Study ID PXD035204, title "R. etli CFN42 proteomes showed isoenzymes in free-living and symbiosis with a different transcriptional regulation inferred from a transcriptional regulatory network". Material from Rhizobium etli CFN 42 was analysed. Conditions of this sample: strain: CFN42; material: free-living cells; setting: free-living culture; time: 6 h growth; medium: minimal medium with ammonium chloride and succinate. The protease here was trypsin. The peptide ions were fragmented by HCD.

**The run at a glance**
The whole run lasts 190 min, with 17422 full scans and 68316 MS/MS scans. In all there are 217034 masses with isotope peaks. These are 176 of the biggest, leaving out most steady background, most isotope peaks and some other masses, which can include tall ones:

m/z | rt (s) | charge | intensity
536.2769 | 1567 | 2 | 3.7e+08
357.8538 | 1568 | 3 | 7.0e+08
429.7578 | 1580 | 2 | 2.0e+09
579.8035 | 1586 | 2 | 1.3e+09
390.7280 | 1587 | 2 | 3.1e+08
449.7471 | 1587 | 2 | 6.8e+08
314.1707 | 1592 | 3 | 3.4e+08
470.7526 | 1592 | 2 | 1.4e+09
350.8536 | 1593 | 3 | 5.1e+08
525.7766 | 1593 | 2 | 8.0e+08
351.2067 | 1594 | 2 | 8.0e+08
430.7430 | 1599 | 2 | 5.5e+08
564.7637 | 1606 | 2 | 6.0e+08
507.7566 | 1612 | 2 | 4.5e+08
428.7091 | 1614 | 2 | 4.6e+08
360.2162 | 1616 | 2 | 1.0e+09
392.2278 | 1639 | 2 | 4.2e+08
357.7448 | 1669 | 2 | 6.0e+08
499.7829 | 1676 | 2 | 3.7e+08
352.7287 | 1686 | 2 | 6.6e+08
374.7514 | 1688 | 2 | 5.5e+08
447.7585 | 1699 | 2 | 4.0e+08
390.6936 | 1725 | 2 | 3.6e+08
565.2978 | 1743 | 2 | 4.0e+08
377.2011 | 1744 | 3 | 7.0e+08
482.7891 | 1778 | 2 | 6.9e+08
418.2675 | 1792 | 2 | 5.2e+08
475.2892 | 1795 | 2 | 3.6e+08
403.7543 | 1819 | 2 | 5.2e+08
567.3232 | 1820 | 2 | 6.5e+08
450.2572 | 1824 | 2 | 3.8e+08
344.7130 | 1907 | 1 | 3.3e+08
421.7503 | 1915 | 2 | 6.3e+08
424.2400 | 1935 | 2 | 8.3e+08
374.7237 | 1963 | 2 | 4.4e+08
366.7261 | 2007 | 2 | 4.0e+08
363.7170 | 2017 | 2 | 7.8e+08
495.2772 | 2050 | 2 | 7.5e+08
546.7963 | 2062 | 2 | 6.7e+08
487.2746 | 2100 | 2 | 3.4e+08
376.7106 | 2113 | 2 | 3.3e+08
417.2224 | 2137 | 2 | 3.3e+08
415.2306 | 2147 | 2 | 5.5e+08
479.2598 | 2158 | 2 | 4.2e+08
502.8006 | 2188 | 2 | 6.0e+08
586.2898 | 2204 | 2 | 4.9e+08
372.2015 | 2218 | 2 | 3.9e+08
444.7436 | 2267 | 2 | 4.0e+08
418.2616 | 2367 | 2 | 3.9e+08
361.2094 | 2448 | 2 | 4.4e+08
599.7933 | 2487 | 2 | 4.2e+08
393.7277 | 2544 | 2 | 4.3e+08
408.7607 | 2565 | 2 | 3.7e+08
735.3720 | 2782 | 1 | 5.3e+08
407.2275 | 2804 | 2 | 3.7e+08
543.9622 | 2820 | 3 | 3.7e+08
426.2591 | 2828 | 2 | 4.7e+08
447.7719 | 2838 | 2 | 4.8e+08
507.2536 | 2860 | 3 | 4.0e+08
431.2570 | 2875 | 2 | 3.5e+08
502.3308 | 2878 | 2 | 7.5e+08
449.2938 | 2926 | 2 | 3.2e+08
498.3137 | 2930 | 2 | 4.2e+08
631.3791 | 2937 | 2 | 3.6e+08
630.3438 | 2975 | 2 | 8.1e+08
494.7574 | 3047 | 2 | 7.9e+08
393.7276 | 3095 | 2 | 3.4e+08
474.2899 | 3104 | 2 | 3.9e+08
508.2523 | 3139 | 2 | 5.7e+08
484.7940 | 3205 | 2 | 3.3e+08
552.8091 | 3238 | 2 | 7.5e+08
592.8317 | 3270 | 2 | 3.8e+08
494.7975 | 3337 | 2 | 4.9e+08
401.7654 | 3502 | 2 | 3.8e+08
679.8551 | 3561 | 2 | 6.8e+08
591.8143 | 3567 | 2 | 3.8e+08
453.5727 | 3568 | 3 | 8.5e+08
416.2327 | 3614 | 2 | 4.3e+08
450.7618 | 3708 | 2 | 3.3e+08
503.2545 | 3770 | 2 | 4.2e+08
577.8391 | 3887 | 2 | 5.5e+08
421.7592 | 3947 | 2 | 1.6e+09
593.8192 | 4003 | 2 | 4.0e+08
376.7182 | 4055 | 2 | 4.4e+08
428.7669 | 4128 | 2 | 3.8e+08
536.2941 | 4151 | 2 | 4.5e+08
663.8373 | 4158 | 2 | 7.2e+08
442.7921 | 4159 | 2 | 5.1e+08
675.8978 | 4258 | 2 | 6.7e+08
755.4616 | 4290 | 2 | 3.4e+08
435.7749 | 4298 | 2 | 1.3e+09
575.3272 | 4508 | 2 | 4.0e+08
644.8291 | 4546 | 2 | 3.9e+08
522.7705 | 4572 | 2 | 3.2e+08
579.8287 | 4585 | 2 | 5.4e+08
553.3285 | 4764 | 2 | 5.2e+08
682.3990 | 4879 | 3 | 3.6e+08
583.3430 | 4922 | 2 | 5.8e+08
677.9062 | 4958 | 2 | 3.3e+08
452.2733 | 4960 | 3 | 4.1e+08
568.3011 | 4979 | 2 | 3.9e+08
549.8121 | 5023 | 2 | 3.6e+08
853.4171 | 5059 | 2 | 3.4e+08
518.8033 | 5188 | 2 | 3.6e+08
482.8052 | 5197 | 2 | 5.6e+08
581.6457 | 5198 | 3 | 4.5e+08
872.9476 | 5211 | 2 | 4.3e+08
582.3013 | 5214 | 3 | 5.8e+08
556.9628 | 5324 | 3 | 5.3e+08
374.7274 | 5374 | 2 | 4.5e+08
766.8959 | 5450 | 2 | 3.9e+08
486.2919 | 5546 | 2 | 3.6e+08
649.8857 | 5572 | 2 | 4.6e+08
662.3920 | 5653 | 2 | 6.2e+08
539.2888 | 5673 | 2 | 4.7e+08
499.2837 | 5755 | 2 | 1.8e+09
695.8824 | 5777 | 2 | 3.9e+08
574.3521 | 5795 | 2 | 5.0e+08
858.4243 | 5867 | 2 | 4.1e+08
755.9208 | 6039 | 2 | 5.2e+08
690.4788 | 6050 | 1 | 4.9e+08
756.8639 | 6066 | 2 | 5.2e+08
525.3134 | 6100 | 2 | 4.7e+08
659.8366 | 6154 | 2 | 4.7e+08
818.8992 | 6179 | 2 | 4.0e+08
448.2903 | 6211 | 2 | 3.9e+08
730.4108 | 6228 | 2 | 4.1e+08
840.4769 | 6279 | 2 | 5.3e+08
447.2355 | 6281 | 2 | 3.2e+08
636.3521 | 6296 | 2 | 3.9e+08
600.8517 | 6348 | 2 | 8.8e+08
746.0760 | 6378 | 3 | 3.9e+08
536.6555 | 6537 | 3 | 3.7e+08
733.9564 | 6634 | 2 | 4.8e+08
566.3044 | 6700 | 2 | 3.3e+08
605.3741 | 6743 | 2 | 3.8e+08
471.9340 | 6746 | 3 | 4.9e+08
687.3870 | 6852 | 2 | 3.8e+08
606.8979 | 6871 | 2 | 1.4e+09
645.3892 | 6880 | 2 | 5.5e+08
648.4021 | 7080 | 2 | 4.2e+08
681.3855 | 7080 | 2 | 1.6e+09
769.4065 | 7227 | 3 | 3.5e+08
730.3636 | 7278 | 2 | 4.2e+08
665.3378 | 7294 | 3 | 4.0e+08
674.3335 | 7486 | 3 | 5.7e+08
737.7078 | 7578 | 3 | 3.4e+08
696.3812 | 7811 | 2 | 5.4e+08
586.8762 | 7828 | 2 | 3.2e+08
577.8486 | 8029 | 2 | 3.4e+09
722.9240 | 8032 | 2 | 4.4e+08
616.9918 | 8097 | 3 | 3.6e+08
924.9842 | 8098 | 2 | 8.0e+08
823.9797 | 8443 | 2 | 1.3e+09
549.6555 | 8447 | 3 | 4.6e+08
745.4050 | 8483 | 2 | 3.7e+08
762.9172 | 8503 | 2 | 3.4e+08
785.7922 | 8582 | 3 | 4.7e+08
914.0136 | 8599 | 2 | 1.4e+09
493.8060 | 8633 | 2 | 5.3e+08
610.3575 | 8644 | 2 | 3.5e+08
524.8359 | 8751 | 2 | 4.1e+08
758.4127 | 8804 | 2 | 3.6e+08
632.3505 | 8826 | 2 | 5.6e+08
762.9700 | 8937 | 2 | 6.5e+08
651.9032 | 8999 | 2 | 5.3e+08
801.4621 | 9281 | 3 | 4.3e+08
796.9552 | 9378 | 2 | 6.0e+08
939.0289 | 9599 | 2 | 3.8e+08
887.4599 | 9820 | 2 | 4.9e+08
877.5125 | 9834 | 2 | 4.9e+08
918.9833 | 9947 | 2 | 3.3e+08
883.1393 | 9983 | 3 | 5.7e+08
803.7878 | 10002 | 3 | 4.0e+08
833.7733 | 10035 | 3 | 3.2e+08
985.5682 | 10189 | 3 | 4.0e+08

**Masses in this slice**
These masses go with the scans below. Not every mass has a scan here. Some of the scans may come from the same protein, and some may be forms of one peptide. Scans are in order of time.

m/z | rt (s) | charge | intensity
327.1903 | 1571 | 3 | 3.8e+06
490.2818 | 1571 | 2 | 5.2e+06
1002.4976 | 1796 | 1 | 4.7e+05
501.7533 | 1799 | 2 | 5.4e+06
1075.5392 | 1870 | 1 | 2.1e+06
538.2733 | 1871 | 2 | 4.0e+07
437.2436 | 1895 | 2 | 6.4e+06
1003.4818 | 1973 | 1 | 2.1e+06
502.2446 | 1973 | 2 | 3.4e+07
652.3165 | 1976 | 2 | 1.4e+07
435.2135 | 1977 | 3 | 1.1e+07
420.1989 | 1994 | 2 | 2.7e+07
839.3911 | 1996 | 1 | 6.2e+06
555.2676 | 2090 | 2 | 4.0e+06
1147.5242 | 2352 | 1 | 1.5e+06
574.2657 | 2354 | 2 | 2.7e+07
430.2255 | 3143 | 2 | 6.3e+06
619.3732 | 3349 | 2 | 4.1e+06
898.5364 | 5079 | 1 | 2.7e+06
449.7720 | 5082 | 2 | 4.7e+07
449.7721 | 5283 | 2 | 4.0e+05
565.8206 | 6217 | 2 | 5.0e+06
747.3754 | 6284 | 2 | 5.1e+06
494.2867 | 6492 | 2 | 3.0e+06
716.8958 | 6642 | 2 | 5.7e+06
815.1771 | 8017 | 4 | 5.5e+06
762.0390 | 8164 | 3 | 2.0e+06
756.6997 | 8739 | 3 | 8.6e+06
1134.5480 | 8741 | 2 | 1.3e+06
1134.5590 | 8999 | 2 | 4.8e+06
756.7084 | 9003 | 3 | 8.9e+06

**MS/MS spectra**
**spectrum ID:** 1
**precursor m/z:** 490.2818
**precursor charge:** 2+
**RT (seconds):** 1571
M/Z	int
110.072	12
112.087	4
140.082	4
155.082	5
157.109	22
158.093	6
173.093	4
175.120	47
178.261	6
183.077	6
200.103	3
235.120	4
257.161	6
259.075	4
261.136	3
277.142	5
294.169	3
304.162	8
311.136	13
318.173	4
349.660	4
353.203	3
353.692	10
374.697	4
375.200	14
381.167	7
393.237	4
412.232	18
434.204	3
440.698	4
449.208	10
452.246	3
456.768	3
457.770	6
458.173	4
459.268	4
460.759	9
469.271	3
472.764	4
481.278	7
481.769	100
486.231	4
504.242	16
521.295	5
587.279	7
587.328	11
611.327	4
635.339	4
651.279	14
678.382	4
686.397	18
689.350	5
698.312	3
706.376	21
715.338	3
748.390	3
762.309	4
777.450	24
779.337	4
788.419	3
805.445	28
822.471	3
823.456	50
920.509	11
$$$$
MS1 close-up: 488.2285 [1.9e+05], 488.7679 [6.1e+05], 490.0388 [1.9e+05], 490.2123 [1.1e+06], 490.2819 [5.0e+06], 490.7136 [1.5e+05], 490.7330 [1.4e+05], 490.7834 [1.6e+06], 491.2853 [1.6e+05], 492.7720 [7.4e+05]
Suggested sequence: RHVQGGAVR
ID confidence: near certain
Close rivals: none
Identified fragments:
- H immonium, 110.072
- R-NH3 immonium, 112.087
- y1-H2O, 157.109
- y1-NH3, 158.093
- y1, 175.120
- y2-NH3, 257.161
- b2-NH3, 277.142
- b2, 294.169
- b6++, 318.173
- b7++, 353.692
- b3, 393.237
- y8++, 412.232
- y5, 459.268
- parent-H2O++, 481.278
- parent-NH3++, 481.769
- b4, 521.295
- y6, 587.328
- b6, 635.339
- a7, 678.382
- y7, 686.397
- b7-NH3, 689.350
- b7, 706.376
- a8, 777.450
- b8-NH3, 788.419
- b8, 805.445
- y8, 823.456

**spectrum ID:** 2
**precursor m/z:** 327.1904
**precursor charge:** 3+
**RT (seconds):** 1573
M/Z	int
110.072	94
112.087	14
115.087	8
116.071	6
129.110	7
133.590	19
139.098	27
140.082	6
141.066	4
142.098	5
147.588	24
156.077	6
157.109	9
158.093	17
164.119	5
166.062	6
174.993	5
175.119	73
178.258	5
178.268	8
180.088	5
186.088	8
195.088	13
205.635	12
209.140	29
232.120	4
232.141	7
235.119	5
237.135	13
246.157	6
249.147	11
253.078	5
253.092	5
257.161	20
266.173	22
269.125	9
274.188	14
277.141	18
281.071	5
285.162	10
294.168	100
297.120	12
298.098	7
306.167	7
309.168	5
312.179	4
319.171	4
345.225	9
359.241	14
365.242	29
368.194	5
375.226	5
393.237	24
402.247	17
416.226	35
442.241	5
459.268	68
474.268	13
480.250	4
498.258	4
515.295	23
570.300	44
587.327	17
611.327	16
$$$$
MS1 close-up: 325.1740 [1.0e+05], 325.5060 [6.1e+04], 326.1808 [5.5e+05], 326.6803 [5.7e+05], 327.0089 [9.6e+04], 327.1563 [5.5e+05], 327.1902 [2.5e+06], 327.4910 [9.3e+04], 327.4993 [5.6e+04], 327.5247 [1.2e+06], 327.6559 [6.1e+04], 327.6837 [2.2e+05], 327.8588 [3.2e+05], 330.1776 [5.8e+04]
Same neutral mass as scan 1, in a different charge state and at about the same time. Shared peaks include that scan's b2, b3, y1, y5 and y6.
Suggested sequence: RHVQGGAVR
ID confidence: near certain
Close rivals: none
Identified fragments:
- H immonium, 110.072
- R-NH3 immonium, 112.087
- b2++, 147.588
- y1-H2O, 157.109
- y1-NH3, 158.093
- y1, 175.119
- internal-QG, 186.088
- internal-HV-CO, 209.140
- internal-HV, 237.135
- y2-NH3, 257.161
- a2, 266.173
- y2, 274.188
- b2-NH3, 277.141
- b2, 294.168
- b6-H2O++, 309.168
- y3, 345.225
- a3, 365.242
- b3-H2O, 375.226
- b3, 393.237
- y4, 402.247
- y5-NH3, 442.241
- y5, 459.268
- y6-NH3, 570.300
- y6, 587.327

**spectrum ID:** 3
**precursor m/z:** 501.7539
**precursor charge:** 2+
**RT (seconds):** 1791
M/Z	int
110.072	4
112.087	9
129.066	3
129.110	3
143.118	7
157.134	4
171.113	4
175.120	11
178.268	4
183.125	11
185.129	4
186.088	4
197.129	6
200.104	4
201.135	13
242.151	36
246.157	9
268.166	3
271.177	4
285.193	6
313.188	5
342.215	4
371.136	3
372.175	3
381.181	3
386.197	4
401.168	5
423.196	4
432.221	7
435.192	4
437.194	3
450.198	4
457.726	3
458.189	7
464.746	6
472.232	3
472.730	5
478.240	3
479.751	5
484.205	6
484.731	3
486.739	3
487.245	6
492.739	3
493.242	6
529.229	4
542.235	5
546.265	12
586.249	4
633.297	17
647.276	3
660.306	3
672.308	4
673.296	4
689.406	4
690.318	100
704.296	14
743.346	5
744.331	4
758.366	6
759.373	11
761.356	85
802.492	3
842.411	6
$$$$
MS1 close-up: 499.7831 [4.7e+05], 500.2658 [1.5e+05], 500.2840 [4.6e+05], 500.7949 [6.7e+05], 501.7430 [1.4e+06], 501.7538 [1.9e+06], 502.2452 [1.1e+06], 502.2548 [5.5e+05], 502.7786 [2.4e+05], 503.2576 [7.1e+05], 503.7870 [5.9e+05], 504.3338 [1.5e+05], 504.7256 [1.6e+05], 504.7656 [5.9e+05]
Suggested sequence: AGLAGSNGEAR
ID confidence: near certain
Close rivals: none
Identified fragments:
- R-NH3 immonium, 112.087
- b2, 129.066
- internal-GL-CO, 143.118
- internal-LA-CO, 157.134
- internal-GL, 171.113
- y1, 175.120
- internal-LA, 185.129
- b3, 242.151
- y2, 246.157
- a4, 285.193
- b4, 313.188
- y8-H2O++, 372.175
- y8++, 381.181
- y4, 432.221
- y10-NH3++, 457.726
- parent-NH3++, 493.242
- y5, 546.265
- y6, 633.297
- y7-H2O, 672.308
- y7-NH3, 673.296
- y7, 690.318
- y8-H2O, 743.346
- y8-NH3, 744.331
- y8, 761.356

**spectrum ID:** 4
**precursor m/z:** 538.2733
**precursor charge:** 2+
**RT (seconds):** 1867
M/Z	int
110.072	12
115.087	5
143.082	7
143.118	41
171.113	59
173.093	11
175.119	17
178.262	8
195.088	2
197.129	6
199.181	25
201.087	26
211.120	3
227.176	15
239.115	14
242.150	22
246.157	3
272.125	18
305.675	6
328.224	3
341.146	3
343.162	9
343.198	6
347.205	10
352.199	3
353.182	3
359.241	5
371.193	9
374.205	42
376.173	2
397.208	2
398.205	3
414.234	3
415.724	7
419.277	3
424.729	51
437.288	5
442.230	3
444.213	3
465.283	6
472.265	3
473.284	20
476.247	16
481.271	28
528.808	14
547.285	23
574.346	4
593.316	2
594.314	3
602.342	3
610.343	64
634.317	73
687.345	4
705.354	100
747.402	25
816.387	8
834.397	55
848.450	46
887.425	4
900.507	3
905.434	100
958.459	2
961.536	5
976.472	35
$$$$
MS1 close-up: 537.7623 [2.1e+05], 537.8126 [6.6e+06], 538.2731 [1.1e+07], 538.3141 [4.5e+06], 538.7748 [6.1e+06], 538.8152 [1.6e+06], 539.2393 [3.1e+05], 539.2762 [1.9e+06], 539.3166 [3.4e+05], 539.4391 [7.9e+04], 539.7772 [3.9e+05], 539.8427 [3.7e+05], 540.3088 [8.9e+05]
Suggested sequence: VAAEASAETAR
ID confidence: near certain
Close rivals: none
Identified fragments:
- internal-AA-CO, 115.087
- internal-AA, 143.082
- a2, 143.118
- b2, 171.113
- internal-TA, 173.093
- y1, 175.119
- internal-AE, 201.087
- b3, 242.150
- y2, 246.157
- internal-AAE, 272.125
- internal-AAEA, 343.162
- a4, 343.198
- y3, 347.205
- y7++, 353.182
- b4, 371.193
- a5, 414.234
- b5, 442.230
- y9-H2O++, 444.213
- y4, 476.247
- y5, 547.285
- y6, 634.317
- y7-H2O, 687.345
- y7, 705.354
- y8-H2O, 816.387
- y8, 834.397
- y9-H2O, 887.425
- y9, 905.434
- y10-H2O, 958.459
- y10, 976.472
Probable second peptide in the scan: ILTHHNALR (2+), giving b2 227.176, b3 328.224, y3 359.241, b4 465.283, y4 473.284, b5 602.342, y5 610.343, y6 747.402, y7 848.450, b8 900.507, y8 961.536

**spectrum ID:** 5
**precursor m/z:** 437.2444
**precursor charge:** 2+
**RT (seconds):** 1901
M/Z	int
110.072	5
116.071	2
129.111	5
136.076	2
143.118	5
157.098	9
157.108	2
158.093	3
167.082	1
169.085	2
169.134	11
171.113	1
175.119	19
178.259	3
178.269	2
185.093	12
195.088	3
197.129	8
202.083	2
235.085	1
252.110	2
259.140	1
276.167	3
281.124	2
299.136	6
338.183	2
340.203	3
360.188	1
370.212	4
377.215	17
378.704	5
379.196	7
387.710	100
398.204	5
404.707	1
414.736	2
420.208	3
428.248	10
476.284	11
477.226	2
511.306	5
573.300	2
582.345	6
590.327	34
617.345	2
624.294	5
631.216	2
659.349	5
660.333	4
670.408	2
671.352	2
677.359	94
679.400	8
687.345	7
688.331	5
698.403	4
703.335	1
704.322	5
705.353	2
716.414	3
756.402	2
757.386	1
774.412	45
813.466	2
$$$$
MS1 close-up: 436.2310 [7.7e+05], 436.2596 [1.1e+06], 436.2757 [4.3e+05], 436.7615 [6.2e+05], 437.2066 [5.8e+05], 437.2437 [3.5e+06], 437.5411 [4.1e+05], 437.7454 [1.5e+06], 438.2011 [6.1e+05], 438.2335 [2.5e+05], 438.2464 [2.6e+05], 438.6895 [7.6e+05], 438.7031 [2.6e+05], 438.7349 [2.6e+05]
Suggested sequence: VPSNVTTR
ID confidence: near certain
Close rivals: none
Identified fragments:
- internal-PS-CO, 157.098
- y1-H2O, 157.108
- y1-NH3, 158.093
- internal-PS-H2O, 167.082
- a2, 169.134
- y1, 175.119
- internal-PS, 185.093
- b2, 197.129
- internal-SN, 202.083
- y2-NH3, 259.140
- y2, 276.167
- internal-PSN-H2O, 281.124
- internal-PSN, 299.136
- y3-NH3, 360.188
- a4, 370.212
- y3, 377.215
- y7-H2O++, 378.704
- y7-NH3++, 379.196
- y7++, 387.710
- b4, 398.204
- y4, 476.284
- y5-NH3, 573.300
- y5, 590.327
- y6-H2O, 659.349
- y6-NH3, 660.333
- y6, 677.359
- y7-H2O, 756.402
- y7-NH3, 757.386
- y7, 774.412

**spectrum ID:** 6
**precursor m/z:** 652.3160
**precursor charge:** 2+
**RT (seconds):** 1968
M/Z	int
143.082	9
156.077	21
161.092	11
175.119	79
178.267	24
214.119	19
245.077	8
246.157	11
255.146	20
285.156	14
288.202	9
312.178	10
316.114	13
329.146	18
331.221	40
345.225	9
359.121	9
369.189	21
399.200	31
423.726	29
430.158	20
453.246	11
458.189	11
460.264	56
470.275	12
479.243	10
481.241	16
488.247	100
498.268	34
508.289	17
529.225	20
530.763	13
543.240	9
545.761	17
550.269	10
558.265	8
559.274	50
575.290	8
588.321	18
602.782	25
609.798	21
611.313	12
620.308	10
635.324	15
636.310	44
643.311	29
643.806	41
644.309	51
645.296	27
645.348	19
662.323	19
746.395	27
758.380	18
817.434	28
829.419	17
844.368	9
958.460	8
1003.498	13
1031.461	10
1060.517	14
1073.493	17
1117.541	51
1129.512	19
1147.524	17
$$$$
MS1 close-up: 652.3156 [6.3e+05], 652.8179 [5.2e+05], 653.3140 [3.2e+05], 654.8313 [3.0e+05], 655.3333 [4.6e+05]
Suggested sequence: VNDEAISDERR
ID confidence: near certain
Close rivals: none
Identified fragments:
- y1, 175.119
- b2, 214.119
- internal-DE, 245.077
- internal-DEA, 316.114
- b3, 329.146
- y2, 331.221
- internal-NDE, 359.121
- y7++, 423.726
- internal-NDEA, 430.158
- b4, 458.189
- y3, 460.264
- y8-H2O++, 479.243
- y8++, 488.247
- b5, 529.225
- y9++, 545.761
- y4-NH3, 558.265
- y4, 575.290
- y10++, 602.782
- parent-H2O++, 643.311
- parent-NH3++, 643.806
- y5-H2O, 644.309
- y5-NH3, 645.296
- y5, 662.323
- y6-NH3, 758.380
- y7-NH3, 829.419
- b8, 844.368
- y8-NH3, 958.460
- y9-NH3, 1073.493
- b10, 1129.512

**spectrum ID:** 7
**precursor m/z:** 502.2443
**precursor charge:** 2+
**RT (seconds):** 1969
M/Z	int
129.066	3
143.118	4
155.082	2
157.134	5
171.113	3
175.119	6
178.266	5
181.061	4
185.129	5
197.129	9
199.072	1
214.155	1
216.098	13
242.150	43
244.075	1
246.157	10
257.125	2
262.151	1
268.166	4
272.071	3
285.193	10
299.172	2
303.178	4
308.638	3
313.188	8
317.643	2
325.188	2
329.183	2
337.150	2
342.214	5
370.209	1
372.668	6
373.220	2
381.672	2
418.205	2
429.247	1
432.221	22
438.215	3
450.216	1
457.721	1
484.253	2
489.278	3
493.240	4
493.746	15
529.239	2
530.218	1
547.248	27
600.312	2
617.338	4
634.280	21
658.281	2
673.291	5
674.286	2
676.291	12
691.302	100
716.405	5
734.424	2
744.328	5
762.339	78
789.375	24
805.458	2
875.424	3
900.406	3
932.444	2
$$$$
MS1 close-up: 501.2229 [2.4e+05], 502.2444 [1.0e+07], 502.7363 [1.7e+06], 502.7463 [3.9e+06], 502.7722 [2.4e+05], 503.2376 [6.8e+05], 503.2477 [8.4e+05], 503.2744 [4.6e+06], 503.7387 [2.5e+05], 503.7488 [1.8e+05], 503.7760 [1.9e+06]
Relative to scan 3, this peptide measures about 0.98 Da heavier. Recurring here: that scan's b2, b3, b4, y1, y2 and y4. Shifted by that mass, divided by the ion's charge: scan 3's y5 to 547.248, y6 to 634.280, y7 to 691.302, y8 to 762.339, y8++ to 381.672.
Suggested sequence: AGLAGSN[Deamidated]GEAR
ID confidence: near certain
Close rivals: none
Identified fragments:
- b2, 129.066
- internal-GL-CO, 143.118
- internal-LA-CO, 157.134
- internal-GL, 171.113
- y1, 175.119
- internal-LA, 185.129
- a3, 214.155
- internal-AGS, 216.098
- b3, 242.150
- y2, 246.157
- a4, 285.193
- internal-GLAG, 299.172
- y6-H2O++, 308.638
- b4, 313.188
- y6++, 317.643
- internal-LAGS, 329.183
- y7-H2O++, 337.150
- a5, 342.214
- b5, 370.209
- y8-H2O++, 372.668
- y8++, 381.672
- y4, 432.221
- y9++, 438.215
- y10-H2O++, 457.721
- parent-H2O++, 493.240
- y5-H2O, 529.239
- y5-NH3, 530.218
- y5, 547.248
- y6, 634.280
- y7-H2O, 673.291
- y7, 691.302
- y8-H2O, 744.328
- y8, 762.339
- y9, 875.424
- y10, 932.444

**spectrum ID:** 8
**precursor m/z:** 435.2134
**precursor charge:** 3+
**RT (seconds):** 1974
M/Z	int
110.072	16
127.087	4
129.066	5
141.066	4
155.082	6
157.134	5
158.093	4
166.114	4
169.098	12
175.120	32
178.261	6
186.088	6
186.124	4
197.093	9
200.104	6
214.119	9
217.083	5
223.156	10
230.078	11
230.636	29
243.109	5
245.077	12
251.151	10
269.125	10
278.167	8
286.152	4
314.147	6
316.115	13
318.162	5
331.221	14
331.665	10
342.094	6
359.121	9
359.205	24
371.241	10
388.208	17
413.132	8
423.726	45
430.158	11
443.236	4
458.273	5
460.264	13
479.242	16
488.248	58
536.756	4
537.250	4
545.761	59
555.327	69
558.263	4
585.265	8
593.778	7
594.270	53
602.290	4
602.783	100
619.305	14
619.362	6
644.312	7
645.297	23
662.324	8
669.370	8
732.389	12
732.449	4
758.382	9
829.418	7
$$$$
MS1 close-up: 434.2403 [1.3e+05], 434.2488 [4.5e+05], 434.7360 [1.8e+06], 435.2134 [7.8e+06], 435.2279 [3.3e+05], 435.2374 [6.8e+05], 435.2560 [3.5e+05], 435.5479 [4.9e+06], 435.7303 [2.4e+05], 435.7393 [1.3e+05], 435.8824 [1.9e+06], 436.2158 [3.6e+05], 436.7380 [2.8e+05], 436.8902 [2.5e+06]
The same neutral mass as scan 6, in a different charge state and at about the same time. The peaks in common include scan 6's y1, y2, y3, y5, y7++, y8++, y9++ and y10++.
Suggested sequence: VNDEAISDERR
ID confidence: near certain
Close rivals: none
Identified fragments:
- y1-NH3, 158.093
- y2++, 166.114
- y1, 175.120
- a2, 186.124
- b2-NH3, 197.093
- b2, 214.119
- internal-DE-CO, 217.083
- internal-ND, 230.078
- y3++, 230.636
- internal-DE, 245.077
- internal-ER, 286.152
- internal-DEA, 316.115
- y2, 331.221
- y5++, 331.665
- internal-NDE, 359.121
- y6++, 388.208
- y7++, 423.726
- internal-NDEA, 430.158
- y3-NH3, 443.236
- y3, 460.264
- y8-H2O++, 479.242
- y8++, 488.248
- y9-H2O++, 536.756
- y9-NH3++, 537.250
- y9++, 545.761
- y4-NH3, 558.263
- y10-H2O++, 593.778
- y10-NH3++, 594.270
- y10++, 602.783
- y5-H2O, 644.312
- y5-NH3, 645.297
- y5, 662.324
- y6-NH3, 758.382
- y7-NH3, 829.418
Probable second peptide in the scan: AGANPVPSR (2+), giving b2 129.066, b3 200.104, b4 314.147, y3 359.205, y4 458.273, y5 555.327, y6 669.370

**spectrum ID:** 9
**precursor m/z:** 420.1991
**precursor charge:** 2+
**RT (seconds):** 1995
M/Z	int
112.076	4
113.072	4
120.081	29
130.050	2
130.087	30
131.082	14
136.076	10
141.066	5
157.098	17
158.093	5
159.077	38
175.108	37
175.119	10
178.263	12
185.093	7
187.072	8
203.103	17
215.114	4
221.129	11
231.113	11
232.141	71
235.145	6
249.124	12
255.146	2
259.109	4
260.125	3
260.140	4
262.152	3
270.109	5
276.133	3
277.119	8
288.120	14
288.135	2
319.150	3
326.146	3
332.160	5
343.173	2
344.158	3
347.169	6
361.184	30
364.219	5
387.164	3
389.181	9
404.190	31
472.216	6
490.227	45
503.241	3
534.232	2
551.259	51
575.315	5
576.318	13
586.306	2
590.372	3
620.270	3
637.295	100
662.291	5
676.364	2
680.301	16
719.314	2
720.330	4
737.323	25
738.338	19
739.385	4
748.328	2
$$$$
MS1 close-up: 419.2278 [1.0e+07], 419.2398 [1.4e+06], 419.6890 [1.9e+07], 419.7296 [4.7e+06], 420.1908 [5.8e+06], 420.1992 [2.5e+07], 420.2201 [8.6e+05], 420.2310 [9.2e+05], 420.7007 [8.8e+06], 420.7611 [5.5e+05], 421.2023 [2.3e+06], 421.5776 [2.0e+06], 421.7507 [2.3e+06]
Suggested sequence: TTFEEGR
ID confidence: near certain
Close rivals: none
Identified fragments:
- F immonium, 120.081
- y1-NH3, 158.093
- a2, 175.108
- y1, 175.119
- b2-H2O, 185.093
- internal-EG, 187.072
- b2, 203.103
- y2-NH3, 215.114
- internal-TF-CO, 221.129
- internal-TF-H2O, 231.113
- y2, 232.141
- internal-TF, 249.124
- internal-FE-H2O, 259.109
- internal-FE, 277.119
- y5++, 319.150
- b3-H2O, 332.160
- y3-H2O, 343.173
- y3-NH3, 344.158
- y3, 361.184
- y4-H2O, 472.216
- y4, 490.227
- y5-NH3, 620.270
- y5, 637.295
- y6-H2O, 720.330
- y6, 738.338
Probable second peptide in the scan: TGEFGDGR (2+), giving b2 159.077, b3 288.120, y3 347.169, y4 404.190, y5 551.259, y6 680.301, y7 737.323

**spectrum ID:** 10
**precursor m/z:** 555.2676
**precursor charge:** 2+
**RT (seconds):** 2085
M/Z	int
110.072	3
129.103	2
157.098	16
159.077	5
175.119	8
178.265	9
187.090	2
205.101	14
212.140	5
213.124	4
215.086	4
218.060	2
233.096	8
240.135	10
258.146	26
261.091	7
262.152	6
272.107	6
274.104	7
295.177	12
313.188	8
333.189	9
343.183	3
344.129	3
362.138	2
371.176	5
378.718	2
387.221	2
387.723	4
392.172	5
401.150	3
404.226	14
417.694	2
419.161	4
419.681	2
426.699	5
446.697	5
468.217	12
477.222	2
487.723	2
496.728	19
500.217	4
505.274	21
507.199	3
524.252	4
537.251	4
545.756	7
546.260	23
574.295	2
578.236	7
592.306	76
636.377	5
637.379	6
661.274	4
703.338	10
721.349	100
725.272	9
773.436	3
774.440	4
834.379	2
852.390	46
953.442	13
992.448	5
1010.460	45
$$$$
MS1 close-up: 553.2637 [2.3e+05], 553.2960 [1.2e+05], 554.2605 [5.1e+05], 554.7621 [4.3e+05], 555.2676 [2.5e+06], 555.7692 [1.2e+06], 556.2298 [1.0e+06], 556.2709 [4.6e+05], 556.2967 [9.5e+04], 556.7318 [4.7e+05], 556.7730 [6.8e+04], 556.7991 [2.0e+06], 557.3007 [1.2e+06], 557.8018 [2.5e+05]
Suggested sequence: VGTMESTAASR
ID confidence: near certain
Close rivals: none
Identified fragments:
- a2, 129.103
- b2, 157.098
- y1, 175.119
- internal-TM-CO, 205.101
- internal-TM-H2O, 215.086
- internal-TM, 233.096
- b3-H2O, 240.135
- b3, 258.146
- internal-ME, 261.091
- y2, 262.152
- y3, 333.189
- internal-TME-H2O, 344.129
- internal-TME, 362.138
- b4-H2O, 371.176
- y4, 404.226
- y8-H2O++, 417.694
- internal-GTME, 419.161
- y8++, 426.699
- y9-H2O++, 468.217
- y9++, 477.222
- y10-H2O++, 496.728
- b5-H2O, 500.217
- y5, 505.274
- parent-H2O++, 546.260
- y6-H2O, 574.295
- y6, 592.306
- y7-H2O, 703.338
- y7, 721.349
- y8-H2O, 834.379
- y8, 852.390
- y9, 953.442
- y10-H2O, 992.448
- y10, 1010.460
Probable second peptide in the scan: TGDIM[Oxidation]ADGC[Carbamidomethyl]R (2+), giving b2 159.077, b3 274.104, y3 392.172, y4 507.199, y5 578.236, y6 725.272

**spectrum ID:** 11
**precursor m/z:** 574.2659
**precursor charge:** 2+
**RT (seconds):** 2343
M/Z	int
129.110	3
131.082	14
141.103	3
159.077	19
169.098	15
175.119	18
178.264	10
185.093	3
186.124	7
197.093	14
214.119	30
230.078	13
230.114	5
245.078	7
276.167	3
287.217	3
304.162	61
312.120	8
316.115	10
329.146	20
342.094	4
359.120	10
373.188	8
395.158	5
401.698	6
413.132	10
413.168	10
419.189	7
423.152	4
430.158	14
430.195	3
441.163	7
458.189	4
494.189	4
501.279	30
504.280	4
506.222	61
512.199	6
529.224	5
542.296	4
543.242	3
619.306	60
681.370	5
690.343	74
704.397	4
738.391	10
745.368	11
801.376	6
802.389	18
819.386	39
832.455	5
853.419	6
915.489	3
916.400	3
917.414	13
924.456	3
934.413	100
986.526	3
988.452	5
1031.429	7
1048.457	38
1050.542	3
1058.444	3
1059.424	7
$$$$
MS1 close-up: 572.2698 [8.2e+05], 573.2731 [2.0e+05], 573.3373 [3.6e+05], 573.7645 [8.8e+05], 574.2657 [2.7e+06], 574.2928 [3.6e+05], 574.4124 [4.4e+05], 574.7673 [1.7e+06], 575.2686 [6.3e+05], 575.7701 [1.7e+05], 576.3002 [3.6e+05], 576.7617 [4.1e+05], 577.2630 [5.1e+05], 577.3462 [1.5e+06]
Against scan 6, this peptide measures about 156.10 Da lighter. The peaks in common include scan 6's b2, b3, b4, b5 and y1. Shifted by that mass: scan 6's y3 to 304.162 (y2 here), y4 to 419.189 (y3 here), y5 to 506.222 (y4 here).
Suggested sequence: VNDEAISDER
ID confidence: near certain
Close rivals: none
Identified fragments:
- y1, 175.119
- a2, 186.124
- b2-NH3, 197.093
- b2, 214.119
- internal-ND, 230.078
- internal-DE, 245.078
- y2, 304.162
- b3-NH3, 312.120
- internal-DEA, 316.115
- b3, 329.146
- internal-NDE, 359.120
- y3, 419.189
- internal-NDEA, 430.158
- a4, 430.195
- b4-NH3, 441.163
- b4, 458.189
- y4, 506.222
- b5-NH3, 512.199
- b5, 529.224
- y5, 619.306
- y6, 690.343
- y7-H2O, 801.376
- y7, 819.386
- y8-H2O, 916.400
- y8, 934.413
- y9-NH3, 1031.429
- y9, 1048.457

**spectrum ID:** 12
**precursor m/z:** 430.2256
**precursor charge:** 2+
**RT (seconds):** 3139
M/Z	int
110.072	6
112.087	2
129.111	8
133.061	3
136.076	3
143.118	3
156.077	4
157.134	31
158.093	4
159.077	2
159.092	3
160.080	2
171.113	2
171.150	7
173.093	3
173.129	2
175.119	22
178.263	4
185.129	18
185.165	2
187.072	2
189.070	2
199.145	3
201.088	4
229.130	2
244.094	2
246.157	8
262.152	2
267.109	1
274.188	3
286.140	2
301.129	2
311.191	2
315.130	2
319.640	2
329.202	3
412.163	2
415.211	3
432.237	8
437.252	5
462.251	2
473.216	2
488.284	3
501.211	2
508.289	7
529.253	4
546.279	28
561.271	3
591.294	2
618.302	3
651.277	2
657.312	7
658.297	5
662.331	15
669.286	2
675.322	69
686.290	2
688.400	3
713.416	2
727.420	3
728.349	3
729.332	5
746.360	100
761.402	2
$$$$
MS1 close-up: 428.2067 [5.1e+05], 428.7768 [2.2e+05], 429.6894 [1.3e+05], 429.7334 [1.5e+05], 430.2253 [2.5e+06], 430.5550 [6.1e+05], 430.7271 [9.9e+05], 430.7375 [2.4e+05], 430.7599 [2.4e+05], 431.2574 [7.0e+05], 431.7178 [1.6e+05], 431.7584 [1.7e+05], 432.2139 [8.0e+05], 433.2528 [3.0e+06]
Suggested sequence: IAENWAR
ID confidence: near certain
Close rivals: none
Identified fragments:
- R-NH3 immonium, 112.087
- a2, 157.134
- y1-NH3, 158.093
- W immonium, 159.092
- internal-AE-CO, 173.093
- y1, 175.119
- b2, 185.129
- internal-AE, 201.088
- y2-NH3, 229.130
- internal-EN, 244.094
- y2, 246.157
- internal-NW, 301.129
- internal-AEN, 315.130
- y3-NH3, 415.211
- y3, 432.237
- internal-AENW, 501.211
- y4-NH3, 529.253
- y4, 546.279
- y5-H2O, 657.312
- y5-NH3, 658.297
- y5, 675.322
- y6-H2O, 728.349
- y6-NH3, 729.332
- y6, 746.360

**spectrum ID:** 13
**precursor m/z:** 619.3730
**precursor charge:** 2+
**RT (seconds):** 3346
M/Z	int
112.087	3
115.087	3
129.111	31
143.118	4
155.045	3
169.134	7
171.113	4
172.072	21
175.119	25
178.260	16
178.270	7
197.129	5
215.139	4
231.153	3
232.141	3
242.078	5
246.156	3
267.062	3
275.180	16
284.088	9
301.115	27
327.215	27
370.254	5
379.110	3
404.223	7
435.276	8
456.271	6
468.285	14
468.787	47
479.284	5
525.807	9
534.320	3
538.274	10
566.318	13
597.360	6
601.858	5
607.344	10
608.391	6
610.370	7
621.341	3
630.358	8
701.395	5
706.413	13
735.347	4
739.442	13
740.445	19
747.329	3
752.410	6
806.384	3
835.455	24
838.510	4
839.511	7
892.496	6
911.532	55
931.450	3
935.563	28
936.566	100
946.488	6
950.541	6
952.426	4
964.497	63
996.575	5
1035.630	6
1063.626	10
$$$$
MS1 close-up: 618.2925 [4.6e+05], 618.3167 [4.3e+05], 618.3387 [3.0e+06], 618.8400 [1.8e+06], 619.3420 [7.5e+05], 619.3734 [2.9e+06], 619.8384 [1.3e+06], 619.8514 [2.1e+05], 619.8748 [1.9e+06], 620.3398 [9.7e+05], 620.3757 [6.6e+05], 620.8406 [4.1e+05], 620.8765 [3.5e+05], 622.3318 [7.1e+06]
Suggested sequence: AVRPLAPSGTLR
ID confidence: near certain
Close rivals: none
Identified fragments:
- R-NH3 immonium, 112.087
- a2, 143.118
- b2, 171.113
- y1, 175.119
- b3, 327.215
- y9++, 456.271
- y10-NH3++, 525.807
- y10++, 534.320
- b6, 608.391
- parent-H2O++, 610.370
- y6, 630.358
- y7, 701.395
- y9, 911.532
- b10, 950.541
- a11, 1035.630
- b11, 1063.626

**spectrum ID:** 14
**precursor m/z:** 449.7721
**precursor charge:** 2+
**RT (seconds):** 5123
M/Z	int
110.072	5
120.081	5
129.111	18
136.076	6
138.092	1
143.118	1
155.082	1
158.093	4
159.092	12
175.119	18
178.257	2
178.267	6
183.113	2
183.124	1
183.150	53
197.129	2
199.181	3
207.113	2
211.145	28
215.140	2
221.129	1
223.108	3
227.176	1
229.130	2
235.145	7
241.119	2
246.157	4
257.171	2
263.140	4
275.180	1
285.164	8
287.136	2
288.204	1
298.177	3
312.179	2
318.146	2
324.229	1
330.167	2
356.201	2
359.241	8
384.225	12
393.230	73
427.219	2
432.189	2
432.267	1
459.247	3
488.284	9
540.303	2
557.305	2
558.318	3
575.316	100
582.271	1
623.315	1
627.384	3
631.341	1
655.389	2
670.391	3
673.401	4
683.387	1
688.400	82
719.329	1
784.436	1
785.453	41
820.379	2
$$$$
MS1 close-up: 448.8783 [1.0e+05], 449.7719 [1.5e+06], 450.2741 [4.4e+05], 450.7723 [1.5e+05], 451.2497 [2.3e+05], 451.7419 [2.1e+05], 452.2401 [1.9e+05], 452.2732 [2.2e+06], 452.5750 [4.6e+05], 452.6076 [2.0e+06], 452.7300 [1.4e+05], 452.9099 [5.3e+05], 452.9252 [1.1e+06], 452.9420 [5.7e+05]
Suggested sequence: LPLSEIAR
ID confidence: near certain
Close rivals: none
Identified fragments:
- y1-NH3, 158.093
- y1, 175.119
- a2, 183.150
- b2, 211.145
- y2-NH3, 229.130
- y2, 246.157
- internal-PLS, 298.177
- b3, 324.229
- internal-LSE, 330.167
- y3, 359.241
- y7-H2O++, 384.225
- y7++, 393.230
- internal-PLSE, 427.219
- y4, 488.284
- b5, 540.303
- y5-H2O, 557.305
- y5, 575.316
- y6-H2O, 670.391
- y6, 688.400
- y7, 785.453

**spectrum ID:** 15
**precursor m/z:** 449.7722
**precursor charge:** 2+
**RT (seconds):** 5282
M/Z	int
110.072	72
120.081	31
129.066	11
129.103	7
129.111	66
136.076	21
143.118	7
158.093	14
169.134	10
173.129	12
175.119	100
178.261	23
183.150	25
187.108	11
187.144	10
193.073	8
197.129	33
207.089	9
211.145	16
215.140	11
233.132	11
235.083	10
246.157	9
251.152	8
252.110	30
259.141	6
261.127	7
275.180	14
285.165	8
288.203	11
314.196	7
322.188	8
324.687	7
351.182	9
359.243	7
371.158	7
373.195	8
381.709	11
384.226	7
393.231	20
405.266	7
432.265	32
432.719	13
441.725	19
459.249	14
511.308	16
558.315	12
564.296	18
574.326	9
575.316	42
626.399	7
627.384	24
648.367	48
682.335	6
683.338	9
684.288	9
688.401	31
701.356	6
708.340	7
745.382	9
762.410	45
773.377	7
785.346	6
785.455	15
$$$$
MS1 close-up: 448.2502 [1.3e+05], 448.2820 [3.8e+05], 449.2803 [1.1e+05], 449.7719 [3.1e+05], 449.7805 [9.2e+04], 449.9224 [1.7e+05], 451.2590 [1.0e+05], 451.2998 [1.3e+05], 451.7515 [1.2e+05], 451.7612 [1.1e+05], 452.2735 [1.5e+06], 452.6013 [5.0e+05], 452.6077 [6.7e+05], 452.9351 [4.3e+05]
Same precursor as scan 14, but 3 min later. Recurring here: scan 14's b2, y1, y2, y3, y5, y6, y7 and y7++.
Suggested sequence: LPLSEIAR
ID confidence: near certain
Close rivals: none
Identified fragments:
- y1-NH3, 158.093
- y1, 175.119
- a2, 183.150
- b2, 211.145
- y2, 246.157
- y3, 359.243
- y7-H2O++, 384.226
- y7++, 393.231
- y5, 575.316
- y6, 688.401
- y7, 785.455

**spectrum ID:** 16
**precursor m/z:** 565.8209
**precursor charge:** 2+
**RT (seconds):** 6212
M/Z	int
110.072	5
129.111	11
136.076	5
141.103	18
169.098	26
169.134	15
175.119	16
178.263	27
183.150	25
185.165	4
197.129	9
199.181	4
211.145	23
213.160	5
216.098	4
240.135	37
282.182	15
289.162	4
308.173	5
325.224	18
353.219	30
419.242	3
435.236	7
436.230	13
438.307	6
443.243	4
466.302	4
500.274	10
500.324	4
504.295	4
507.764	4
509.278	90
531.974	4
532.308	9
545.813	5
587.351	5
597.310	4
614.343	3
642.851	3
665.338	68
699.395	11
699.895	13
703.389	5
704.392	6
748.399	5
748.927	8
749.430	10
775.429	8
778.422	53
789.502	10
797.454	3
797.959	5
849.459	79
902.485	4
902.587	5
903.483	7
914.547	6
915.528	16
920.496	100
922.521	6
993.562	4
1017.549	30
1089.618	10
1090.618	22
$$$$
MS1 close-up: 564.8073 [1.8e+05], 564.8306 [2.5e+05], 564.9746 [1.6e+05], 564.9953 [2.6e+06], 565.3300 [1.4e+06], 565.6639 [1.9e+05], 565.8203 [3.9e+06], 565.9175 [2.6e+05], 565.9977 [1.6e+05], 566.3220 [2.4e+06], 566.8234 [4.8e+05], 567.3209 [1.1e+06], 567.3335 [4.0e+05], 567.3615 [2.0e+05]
Suggested sequence: LPAALTQFNR
ID confidence: near certain
Close rivals: none
Identified fragments:
- internal-PA-CO, 141.103
- internal-PA, 169.098
- y1, 175.119
- a2, 183.150
- b2, 211.145
- internal-PAA, 240.135
- b3, 282.182
- y2, 289.162
- a4, 325.224
- b4, 353.219
- y3, 436.230
- a5, 438.307
- b5, 466.302
- y9-H2O++, 500.274
- y9++, 509.278
- y5, 665.338
- y6, 778.422
- y7, 849.459
- y8-H2O, 902.485
- y8, 920.496
- y9, 1017.549

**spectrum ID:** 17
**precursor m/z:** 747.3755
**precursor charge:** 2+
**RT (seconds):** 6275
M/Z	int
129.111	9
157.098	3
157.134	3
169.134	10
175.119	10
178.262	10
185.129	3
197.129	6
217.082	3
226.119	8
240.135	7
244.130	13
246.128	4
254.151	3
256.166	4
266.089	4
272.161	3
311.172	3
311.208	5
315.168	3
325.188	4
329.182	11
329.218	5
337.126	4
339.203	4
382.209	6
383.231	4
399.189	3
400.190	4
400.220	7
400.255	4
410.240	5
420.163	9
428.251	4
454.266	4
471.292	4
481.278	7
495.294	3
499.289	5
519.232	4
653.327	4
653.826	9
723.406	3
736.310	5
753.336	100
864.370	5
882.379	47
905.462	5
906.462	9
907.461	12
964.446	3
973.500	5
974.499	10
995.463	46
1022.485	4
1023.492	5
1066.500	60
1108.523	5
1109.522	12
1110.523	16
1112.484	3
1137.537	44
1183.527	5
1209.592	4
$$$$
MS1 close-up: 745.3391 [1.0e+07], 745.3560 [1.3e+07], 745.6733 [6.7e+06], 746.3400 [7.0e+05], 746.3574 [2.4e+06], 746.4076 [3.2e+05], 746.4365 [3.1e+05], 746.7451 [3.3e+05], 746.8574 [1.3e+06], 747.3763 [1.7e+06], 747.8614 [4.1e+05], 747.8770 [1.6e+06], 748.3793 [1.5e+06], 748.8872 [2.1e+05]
Suggested sequence: VGSLAALEPGC[Carbamidomethyl]TYR
ID confidence: near certain
Close rivals: none
Identified fragments:
- b2, 157.098
- internal-LA-CO, 157.134
- y1, 175.119
- internal-LA, 185.129
- b3-H2O, 226.119
- b3, 244.130
- internal-SLA-H2O, 254.151
- internal-LAA, 256.166
- internal-SLA, 272.161
- internal-GSLA, 329.182
- b4-H2O, 339.203
- a5, 400.255
- b5-H2O, 410.240
- b5, 428.251
- a6, 471.292
- b6-H2O, 481.278
- b6, 499.289
- b8-H2O, 723.406
- y6-NH3, 736.310
- y6, 753.336
- y7-H2O, 864.370
- y7, 882.379
- y8, 995.463
- y9, 1066.500
- y10, 1137.537

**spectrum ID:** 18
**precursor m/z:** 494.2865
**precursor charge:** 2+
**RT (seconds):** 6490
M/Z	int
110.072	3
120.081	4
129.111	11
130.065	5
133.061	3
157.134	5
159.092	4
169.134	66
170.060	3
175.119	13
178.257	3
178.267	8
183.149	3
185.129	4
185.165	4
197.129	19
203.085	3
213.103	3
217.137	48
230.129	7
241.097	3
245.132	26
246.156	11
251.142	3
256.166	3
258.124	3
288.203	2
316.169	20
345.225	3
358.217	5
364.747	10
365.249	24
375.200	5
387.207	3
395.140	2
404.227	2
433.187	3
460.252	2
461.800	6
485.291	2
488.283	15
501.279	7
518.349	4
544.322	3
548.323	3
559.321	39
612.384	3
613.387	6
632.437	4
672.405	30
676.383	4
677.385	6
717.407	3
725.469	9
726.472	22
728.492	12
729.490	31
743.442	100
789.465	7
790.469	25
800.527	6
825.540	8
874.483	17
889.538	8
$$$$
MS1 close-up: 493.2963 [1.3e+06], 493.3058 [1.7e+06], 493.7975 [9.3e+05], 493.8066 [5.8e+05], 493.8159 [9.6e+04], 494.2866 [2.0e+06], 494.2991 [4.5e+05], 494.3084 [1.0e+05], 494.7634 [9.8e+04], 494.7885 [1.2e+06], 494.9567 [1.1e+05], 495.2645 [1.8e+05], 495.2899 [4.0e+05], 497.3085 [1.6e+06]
Suggested sequence: LMALALEAR
ID confidence: near certain
Close rivals: none
Identified fragments:
- internal-AL-CO, 157.134
- y1, 175.119
- internal-AL, 185.129
- internal-MA, 203.085
- a2, 217.137
- b2, 245.132
- y2, 246.156
- internal-ALA, 256.166
- b3, 316.169
- y3, 375.200
- internal-MALA, 387.207
- y4, 488.283
- y5, 559.321
- y6, 672.405
- y7, 743.442
- y8, 874.483

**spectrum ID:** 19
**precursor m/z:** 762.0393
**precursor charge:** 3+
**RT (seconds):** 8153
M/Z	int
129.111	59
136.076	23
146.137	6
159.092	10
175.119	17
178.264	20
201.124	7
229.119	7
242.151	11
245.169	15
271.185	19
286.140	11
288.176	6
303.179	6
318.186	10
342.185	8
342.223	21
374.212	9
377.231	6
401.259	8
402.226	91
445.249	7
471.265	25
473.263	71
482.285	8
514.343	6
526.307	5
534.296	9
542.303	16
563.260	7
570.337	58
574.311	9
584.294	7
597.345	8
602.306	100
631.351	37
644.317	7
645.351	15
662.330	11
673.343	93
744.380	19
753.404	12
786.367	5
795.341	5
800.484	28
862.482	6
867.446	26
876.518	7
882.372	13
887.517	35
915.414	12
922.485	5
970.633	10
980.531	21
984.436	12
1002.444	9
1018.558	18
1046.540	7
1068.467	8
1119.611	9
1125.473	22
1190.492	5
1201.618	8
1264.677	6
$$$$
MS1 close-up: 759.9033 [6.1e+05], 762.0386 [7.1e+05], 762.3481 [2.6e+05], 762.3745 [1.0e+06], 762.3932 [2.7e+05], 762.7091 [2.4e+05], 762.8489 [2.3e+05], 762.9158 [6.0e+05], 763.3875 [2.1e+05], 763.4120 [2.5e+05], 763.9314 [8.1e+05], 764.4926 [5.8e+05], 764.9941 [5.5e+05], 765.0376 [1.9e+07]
Suggested sequence: LQM[Oxidation]GGSDQWGNIINGVDLGHR picked at isotope +1
ID confidence: very likely
Close rivals: none
Identified fragments:
- W immonium, 159.092
- y1, 175.119
- b2, 242.151
- y4, 482.285
- y7, 753.404
- y8, 867.446
- y9, 980.531
- b11, 1190.492
- y12, 1264.677

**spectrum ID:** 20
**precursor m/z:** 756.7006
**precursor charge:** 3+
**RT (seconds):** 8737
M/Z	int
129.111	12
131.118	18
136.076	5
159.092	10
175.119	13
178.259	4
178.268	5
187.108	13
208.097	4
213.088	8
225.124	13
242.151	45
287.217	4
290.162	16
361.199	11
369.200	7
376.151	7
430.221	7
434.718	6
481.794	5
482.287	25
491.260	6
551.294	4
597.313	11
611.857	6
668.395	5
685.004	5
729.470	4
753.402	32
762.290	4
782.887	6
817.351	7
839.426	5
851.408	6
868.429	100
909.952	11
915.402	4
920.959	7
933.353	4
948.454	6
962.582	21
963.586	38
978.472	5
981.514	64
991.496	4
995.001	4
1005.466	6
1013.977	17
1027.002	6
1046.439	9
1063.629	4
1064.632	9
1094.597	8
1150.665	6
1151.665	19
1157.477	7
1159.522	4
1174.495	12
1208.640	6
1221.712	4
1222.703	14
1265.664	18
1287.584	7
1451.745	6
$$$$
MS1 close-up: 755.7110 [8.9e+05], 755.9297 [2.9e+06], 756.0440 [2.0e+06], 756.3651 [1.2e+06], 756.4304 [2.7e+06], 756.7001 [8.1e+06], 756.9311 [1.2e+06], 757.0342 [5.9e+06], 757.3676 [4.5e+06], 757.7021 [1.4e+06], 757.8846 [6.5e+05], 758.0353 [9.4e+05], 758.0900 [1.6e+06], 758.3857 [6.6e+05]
Suggested sequence: LQMGGSDQWGNIIN[Deamidated]GVDLGHR
ID confidence: near certain
Close rivals: none
Identified fragments:
- W immonium, 159.092
- y1, 175.119
- b2-NH3, 225.124
- b2, 242.151
- y3, 369.200
- y8++, 434.718
- y4, 482.287
- y9++, 491.260
- y5, 597.313
- y7, 753.402
- b8, 817.351
- y8-NH3, 851.408
- y8, 868.429
- y18++, 948.454
- y9, 981.514
- y19-NH3++, 1005.466
- y19++, 1013.977
- y10, 1094.597
- b11-NH3, 1157.477
- b11, 1174.495
- y11, 1208.640
- y12, 1265.664
- b12, 1287.584
- y13, 1451.745

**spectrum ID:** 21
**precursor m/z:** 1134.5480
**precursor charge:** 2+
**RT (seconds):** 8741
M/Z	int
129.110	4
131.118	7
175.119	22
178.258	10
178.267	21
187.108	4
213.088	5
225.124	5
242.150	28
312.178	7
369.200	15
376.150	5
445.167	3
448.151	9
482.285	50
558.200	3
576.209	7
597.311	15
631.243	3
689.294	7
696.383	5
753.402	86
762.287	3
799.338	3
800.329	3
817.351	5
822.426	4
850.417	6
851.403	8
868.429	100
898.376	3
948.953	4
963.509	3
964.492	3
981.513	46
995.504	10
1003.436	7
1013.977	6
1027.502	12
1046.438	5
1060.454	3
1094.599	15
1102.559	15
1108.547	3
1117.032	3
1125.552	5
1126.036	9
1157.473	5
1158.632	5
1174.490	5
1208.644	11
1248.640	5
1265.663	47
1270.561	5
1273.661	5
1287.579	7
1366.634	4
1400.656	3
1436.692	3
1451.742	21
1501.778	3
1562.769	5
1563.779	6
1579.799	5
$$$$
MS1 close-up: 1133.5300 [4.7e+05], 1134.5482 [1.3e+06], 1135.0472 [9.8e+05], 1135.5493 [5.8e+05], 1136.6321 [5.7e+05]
The same neutral mass as scan 20, at another charge and at about the same time. The peaks in common include scan 20's y7, y8, y9, y10, y11, y12, y13 and y19++.
Suggested sequence: LQMGGSDQWGNIIN[Deamidated]GVDLGHR
ID confidence: near certain
Close rivals: none
Identified fragments:
- y1, 175.119
- b2-NH3, 225.124
- b2, 242.150
- y2, 312.178
- y3, 369.200
- y4, 482.285
- y5, 597.311
- b7, 689.294
- y6, 696.383
- y7, 753.402
- b8-H2O, 799.338
- b8-NH3, 800.329
- b8, 817.351
- y8-H2O, 850.417
- y8-NH3, 851.403
- y8, 868.429
- y9-H2O, 963.509
- y9-NH3, 964.492
- y9, 981.513
- b9, 1003.436
- y19++, 1013.977
- b10, 1060.454
- y10, 1094.599
- parent-H2O++, 1125.552
- parent-NH3++, 1126.036
- b11-NH3, 1157.473
- b11, 1174.490
- y11, 1208.644
- y12-NH3, 1248.640
- y12, 1265.663
- b12-NH3, 1270.561
- b12, 1287.579
- b13, 1400.656
- y13, 1451.742
- y14-NH3, 1562.769
- y14-NH3 iso1, 1563.779
- y14, 1579.799

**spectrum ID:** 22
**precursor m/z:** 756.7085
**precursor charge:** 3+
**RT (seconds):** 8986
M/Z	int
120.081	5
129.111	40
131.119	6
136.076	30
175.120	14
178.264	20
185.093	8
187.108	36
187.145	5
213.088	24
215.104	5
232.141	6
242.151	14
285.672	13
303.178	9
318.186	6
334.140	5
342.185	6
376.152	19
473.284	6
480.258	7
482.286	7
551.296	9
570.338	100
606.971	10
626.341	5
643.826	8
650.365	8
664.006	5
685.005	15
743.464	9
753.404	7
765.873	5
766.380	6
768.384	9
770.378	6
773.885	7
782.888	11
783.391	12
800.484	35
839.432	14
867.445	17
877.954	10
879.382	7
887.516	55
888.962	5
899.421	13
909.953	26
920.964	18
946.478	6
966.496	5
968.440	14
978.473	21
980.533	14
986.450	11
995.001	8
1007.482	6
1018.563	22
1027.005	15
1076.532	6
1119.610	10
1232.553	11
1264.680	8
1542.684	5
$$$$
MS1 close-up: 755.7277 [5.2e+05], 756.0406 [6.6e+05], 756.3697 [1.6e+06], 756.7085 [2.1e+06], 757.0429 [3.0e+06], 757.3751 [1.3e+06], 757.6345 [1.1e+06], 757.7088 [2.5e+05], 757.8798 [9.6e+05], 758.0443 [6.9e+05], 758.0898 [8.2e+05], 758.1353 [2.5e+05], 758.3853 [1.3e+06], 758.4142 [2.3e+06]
Suggested sequence: LQMGGSDQWGNIINGVDLGHR picked at isotope +1
ID confidence: very likely
Close rivals: none
Identified fragments:
- y1, 175.120
- b2, 242.151
- y4, 482.286
- y7, 753.404
- y8, 867.445
- y9, 980.533
- y12, 1264.680

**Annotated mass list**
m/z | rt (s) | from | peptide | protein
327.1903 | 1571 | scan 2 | RHVQGGAVR | tyrS
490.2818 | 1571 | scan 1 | RHVQGGAVR | tyrS
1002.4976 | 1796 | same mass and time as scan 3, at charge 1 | AGLAGSNGEAR | tyrS
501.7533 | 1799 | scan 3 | AGLAGSNGEAR | tyrS
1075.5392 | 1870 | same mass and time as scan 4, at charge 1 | VAAEASAETAR | tyrS
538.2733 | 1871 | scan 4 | VAAEASAETAR | tyrS
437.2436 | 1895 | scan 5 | VPSNVTTR | HTH-type transcriptional regulator TtuA (Q2JYW4)
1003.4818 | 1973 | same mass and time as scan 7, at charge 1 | AGLAGSN[Deamidated]GEAR | tyrS
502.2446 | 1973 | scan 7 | AGLAGSN[Deamidated]GEAR | tyrS
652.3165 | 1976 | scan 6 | VNDEAISDERR | tyrS
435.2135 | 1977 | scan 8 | VNDEAISDERR | tyrS
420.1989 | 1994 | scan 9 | TTFEEGR | tyrS
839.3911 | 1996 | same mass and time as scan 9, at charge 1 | TTFEEGR | tyrS
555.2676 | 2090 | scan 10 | VGTMESTAASR | HTH-type transcriptional regulator TtuA (Q2JYW4)
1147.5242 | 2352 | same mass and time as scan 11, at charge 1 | VNDEAISDER | tyrS
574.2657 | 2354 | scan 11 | VNDEAISDER | tyrS
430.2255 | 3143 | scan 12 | IAENWAR | HTH-type transcriptional regulator TtuA (Q2JYW4)
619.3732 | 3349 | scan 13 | AVRPLAPSGTLR | HTH-type transcriptional regulator TtuA (Q2JYW4)
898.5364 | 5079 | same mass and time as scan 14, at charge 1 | LPLSEIAR | tyrS
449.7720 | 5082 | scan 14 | LPLSEIAR | tyrS
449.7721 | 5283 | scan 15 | LPLSEIAR | tyrS
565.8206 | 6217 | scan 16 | LPAALTQFNR | HTH-type transcriptional regulator TtuA (Q2JYW4)
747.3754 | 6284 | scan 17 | VGSLAALEPGC[Carbamidomethyl]TYR | HTH-type transcriptional regulator TtuA (Q2JYW4)
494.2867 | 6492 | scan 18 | LMALALEAR | HTH-type transcriptional regulator TtuA (Q2JYW4)
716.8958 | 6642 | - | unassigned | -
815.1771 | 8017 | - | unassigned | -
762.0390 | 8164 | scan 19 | LQM[Oxidation]GGSDQWGNIINGVDLGHR picked at isotope +1 | tyrS
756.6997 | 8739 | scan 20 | LQMGGSDQWGNIIN[Deamidated]GVDLGHR | tyrS
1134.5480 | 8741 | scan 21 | LQMGGSDQWGNIIN[Deamidated]GVDLGHR | tyrS
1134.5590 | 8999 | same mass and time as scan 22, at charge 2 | LQMGGSDQWGNIINGVDLGHR picked at isotope +1 | tyrS
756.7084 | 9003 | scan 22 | LQMGGSDQWGNIINGVDLGHR picked at isotope +1 | tyrS

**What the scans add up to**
- Scans 1, 2, 3, 4, 6, 7, 8, 9, 11, 14, 15, 19, 20, 21 and 22: 8 peptides of Tyrosine--tRNA ligase (tyrS, Q2K7Z8). These scans cover residues 195-215, 279-286, 314-331 and 359-389 of its 418 residues.
- Scans 5, 10, 12, 13, 16, 17 and 18: 7 peptides of HTH-type transcriptional regulator TtuA (RHE_PF00332, Q2JYW4). These scans cover residues 28-35, 71-79, 81-113, 194-207 and 209-215 of its 301 residues.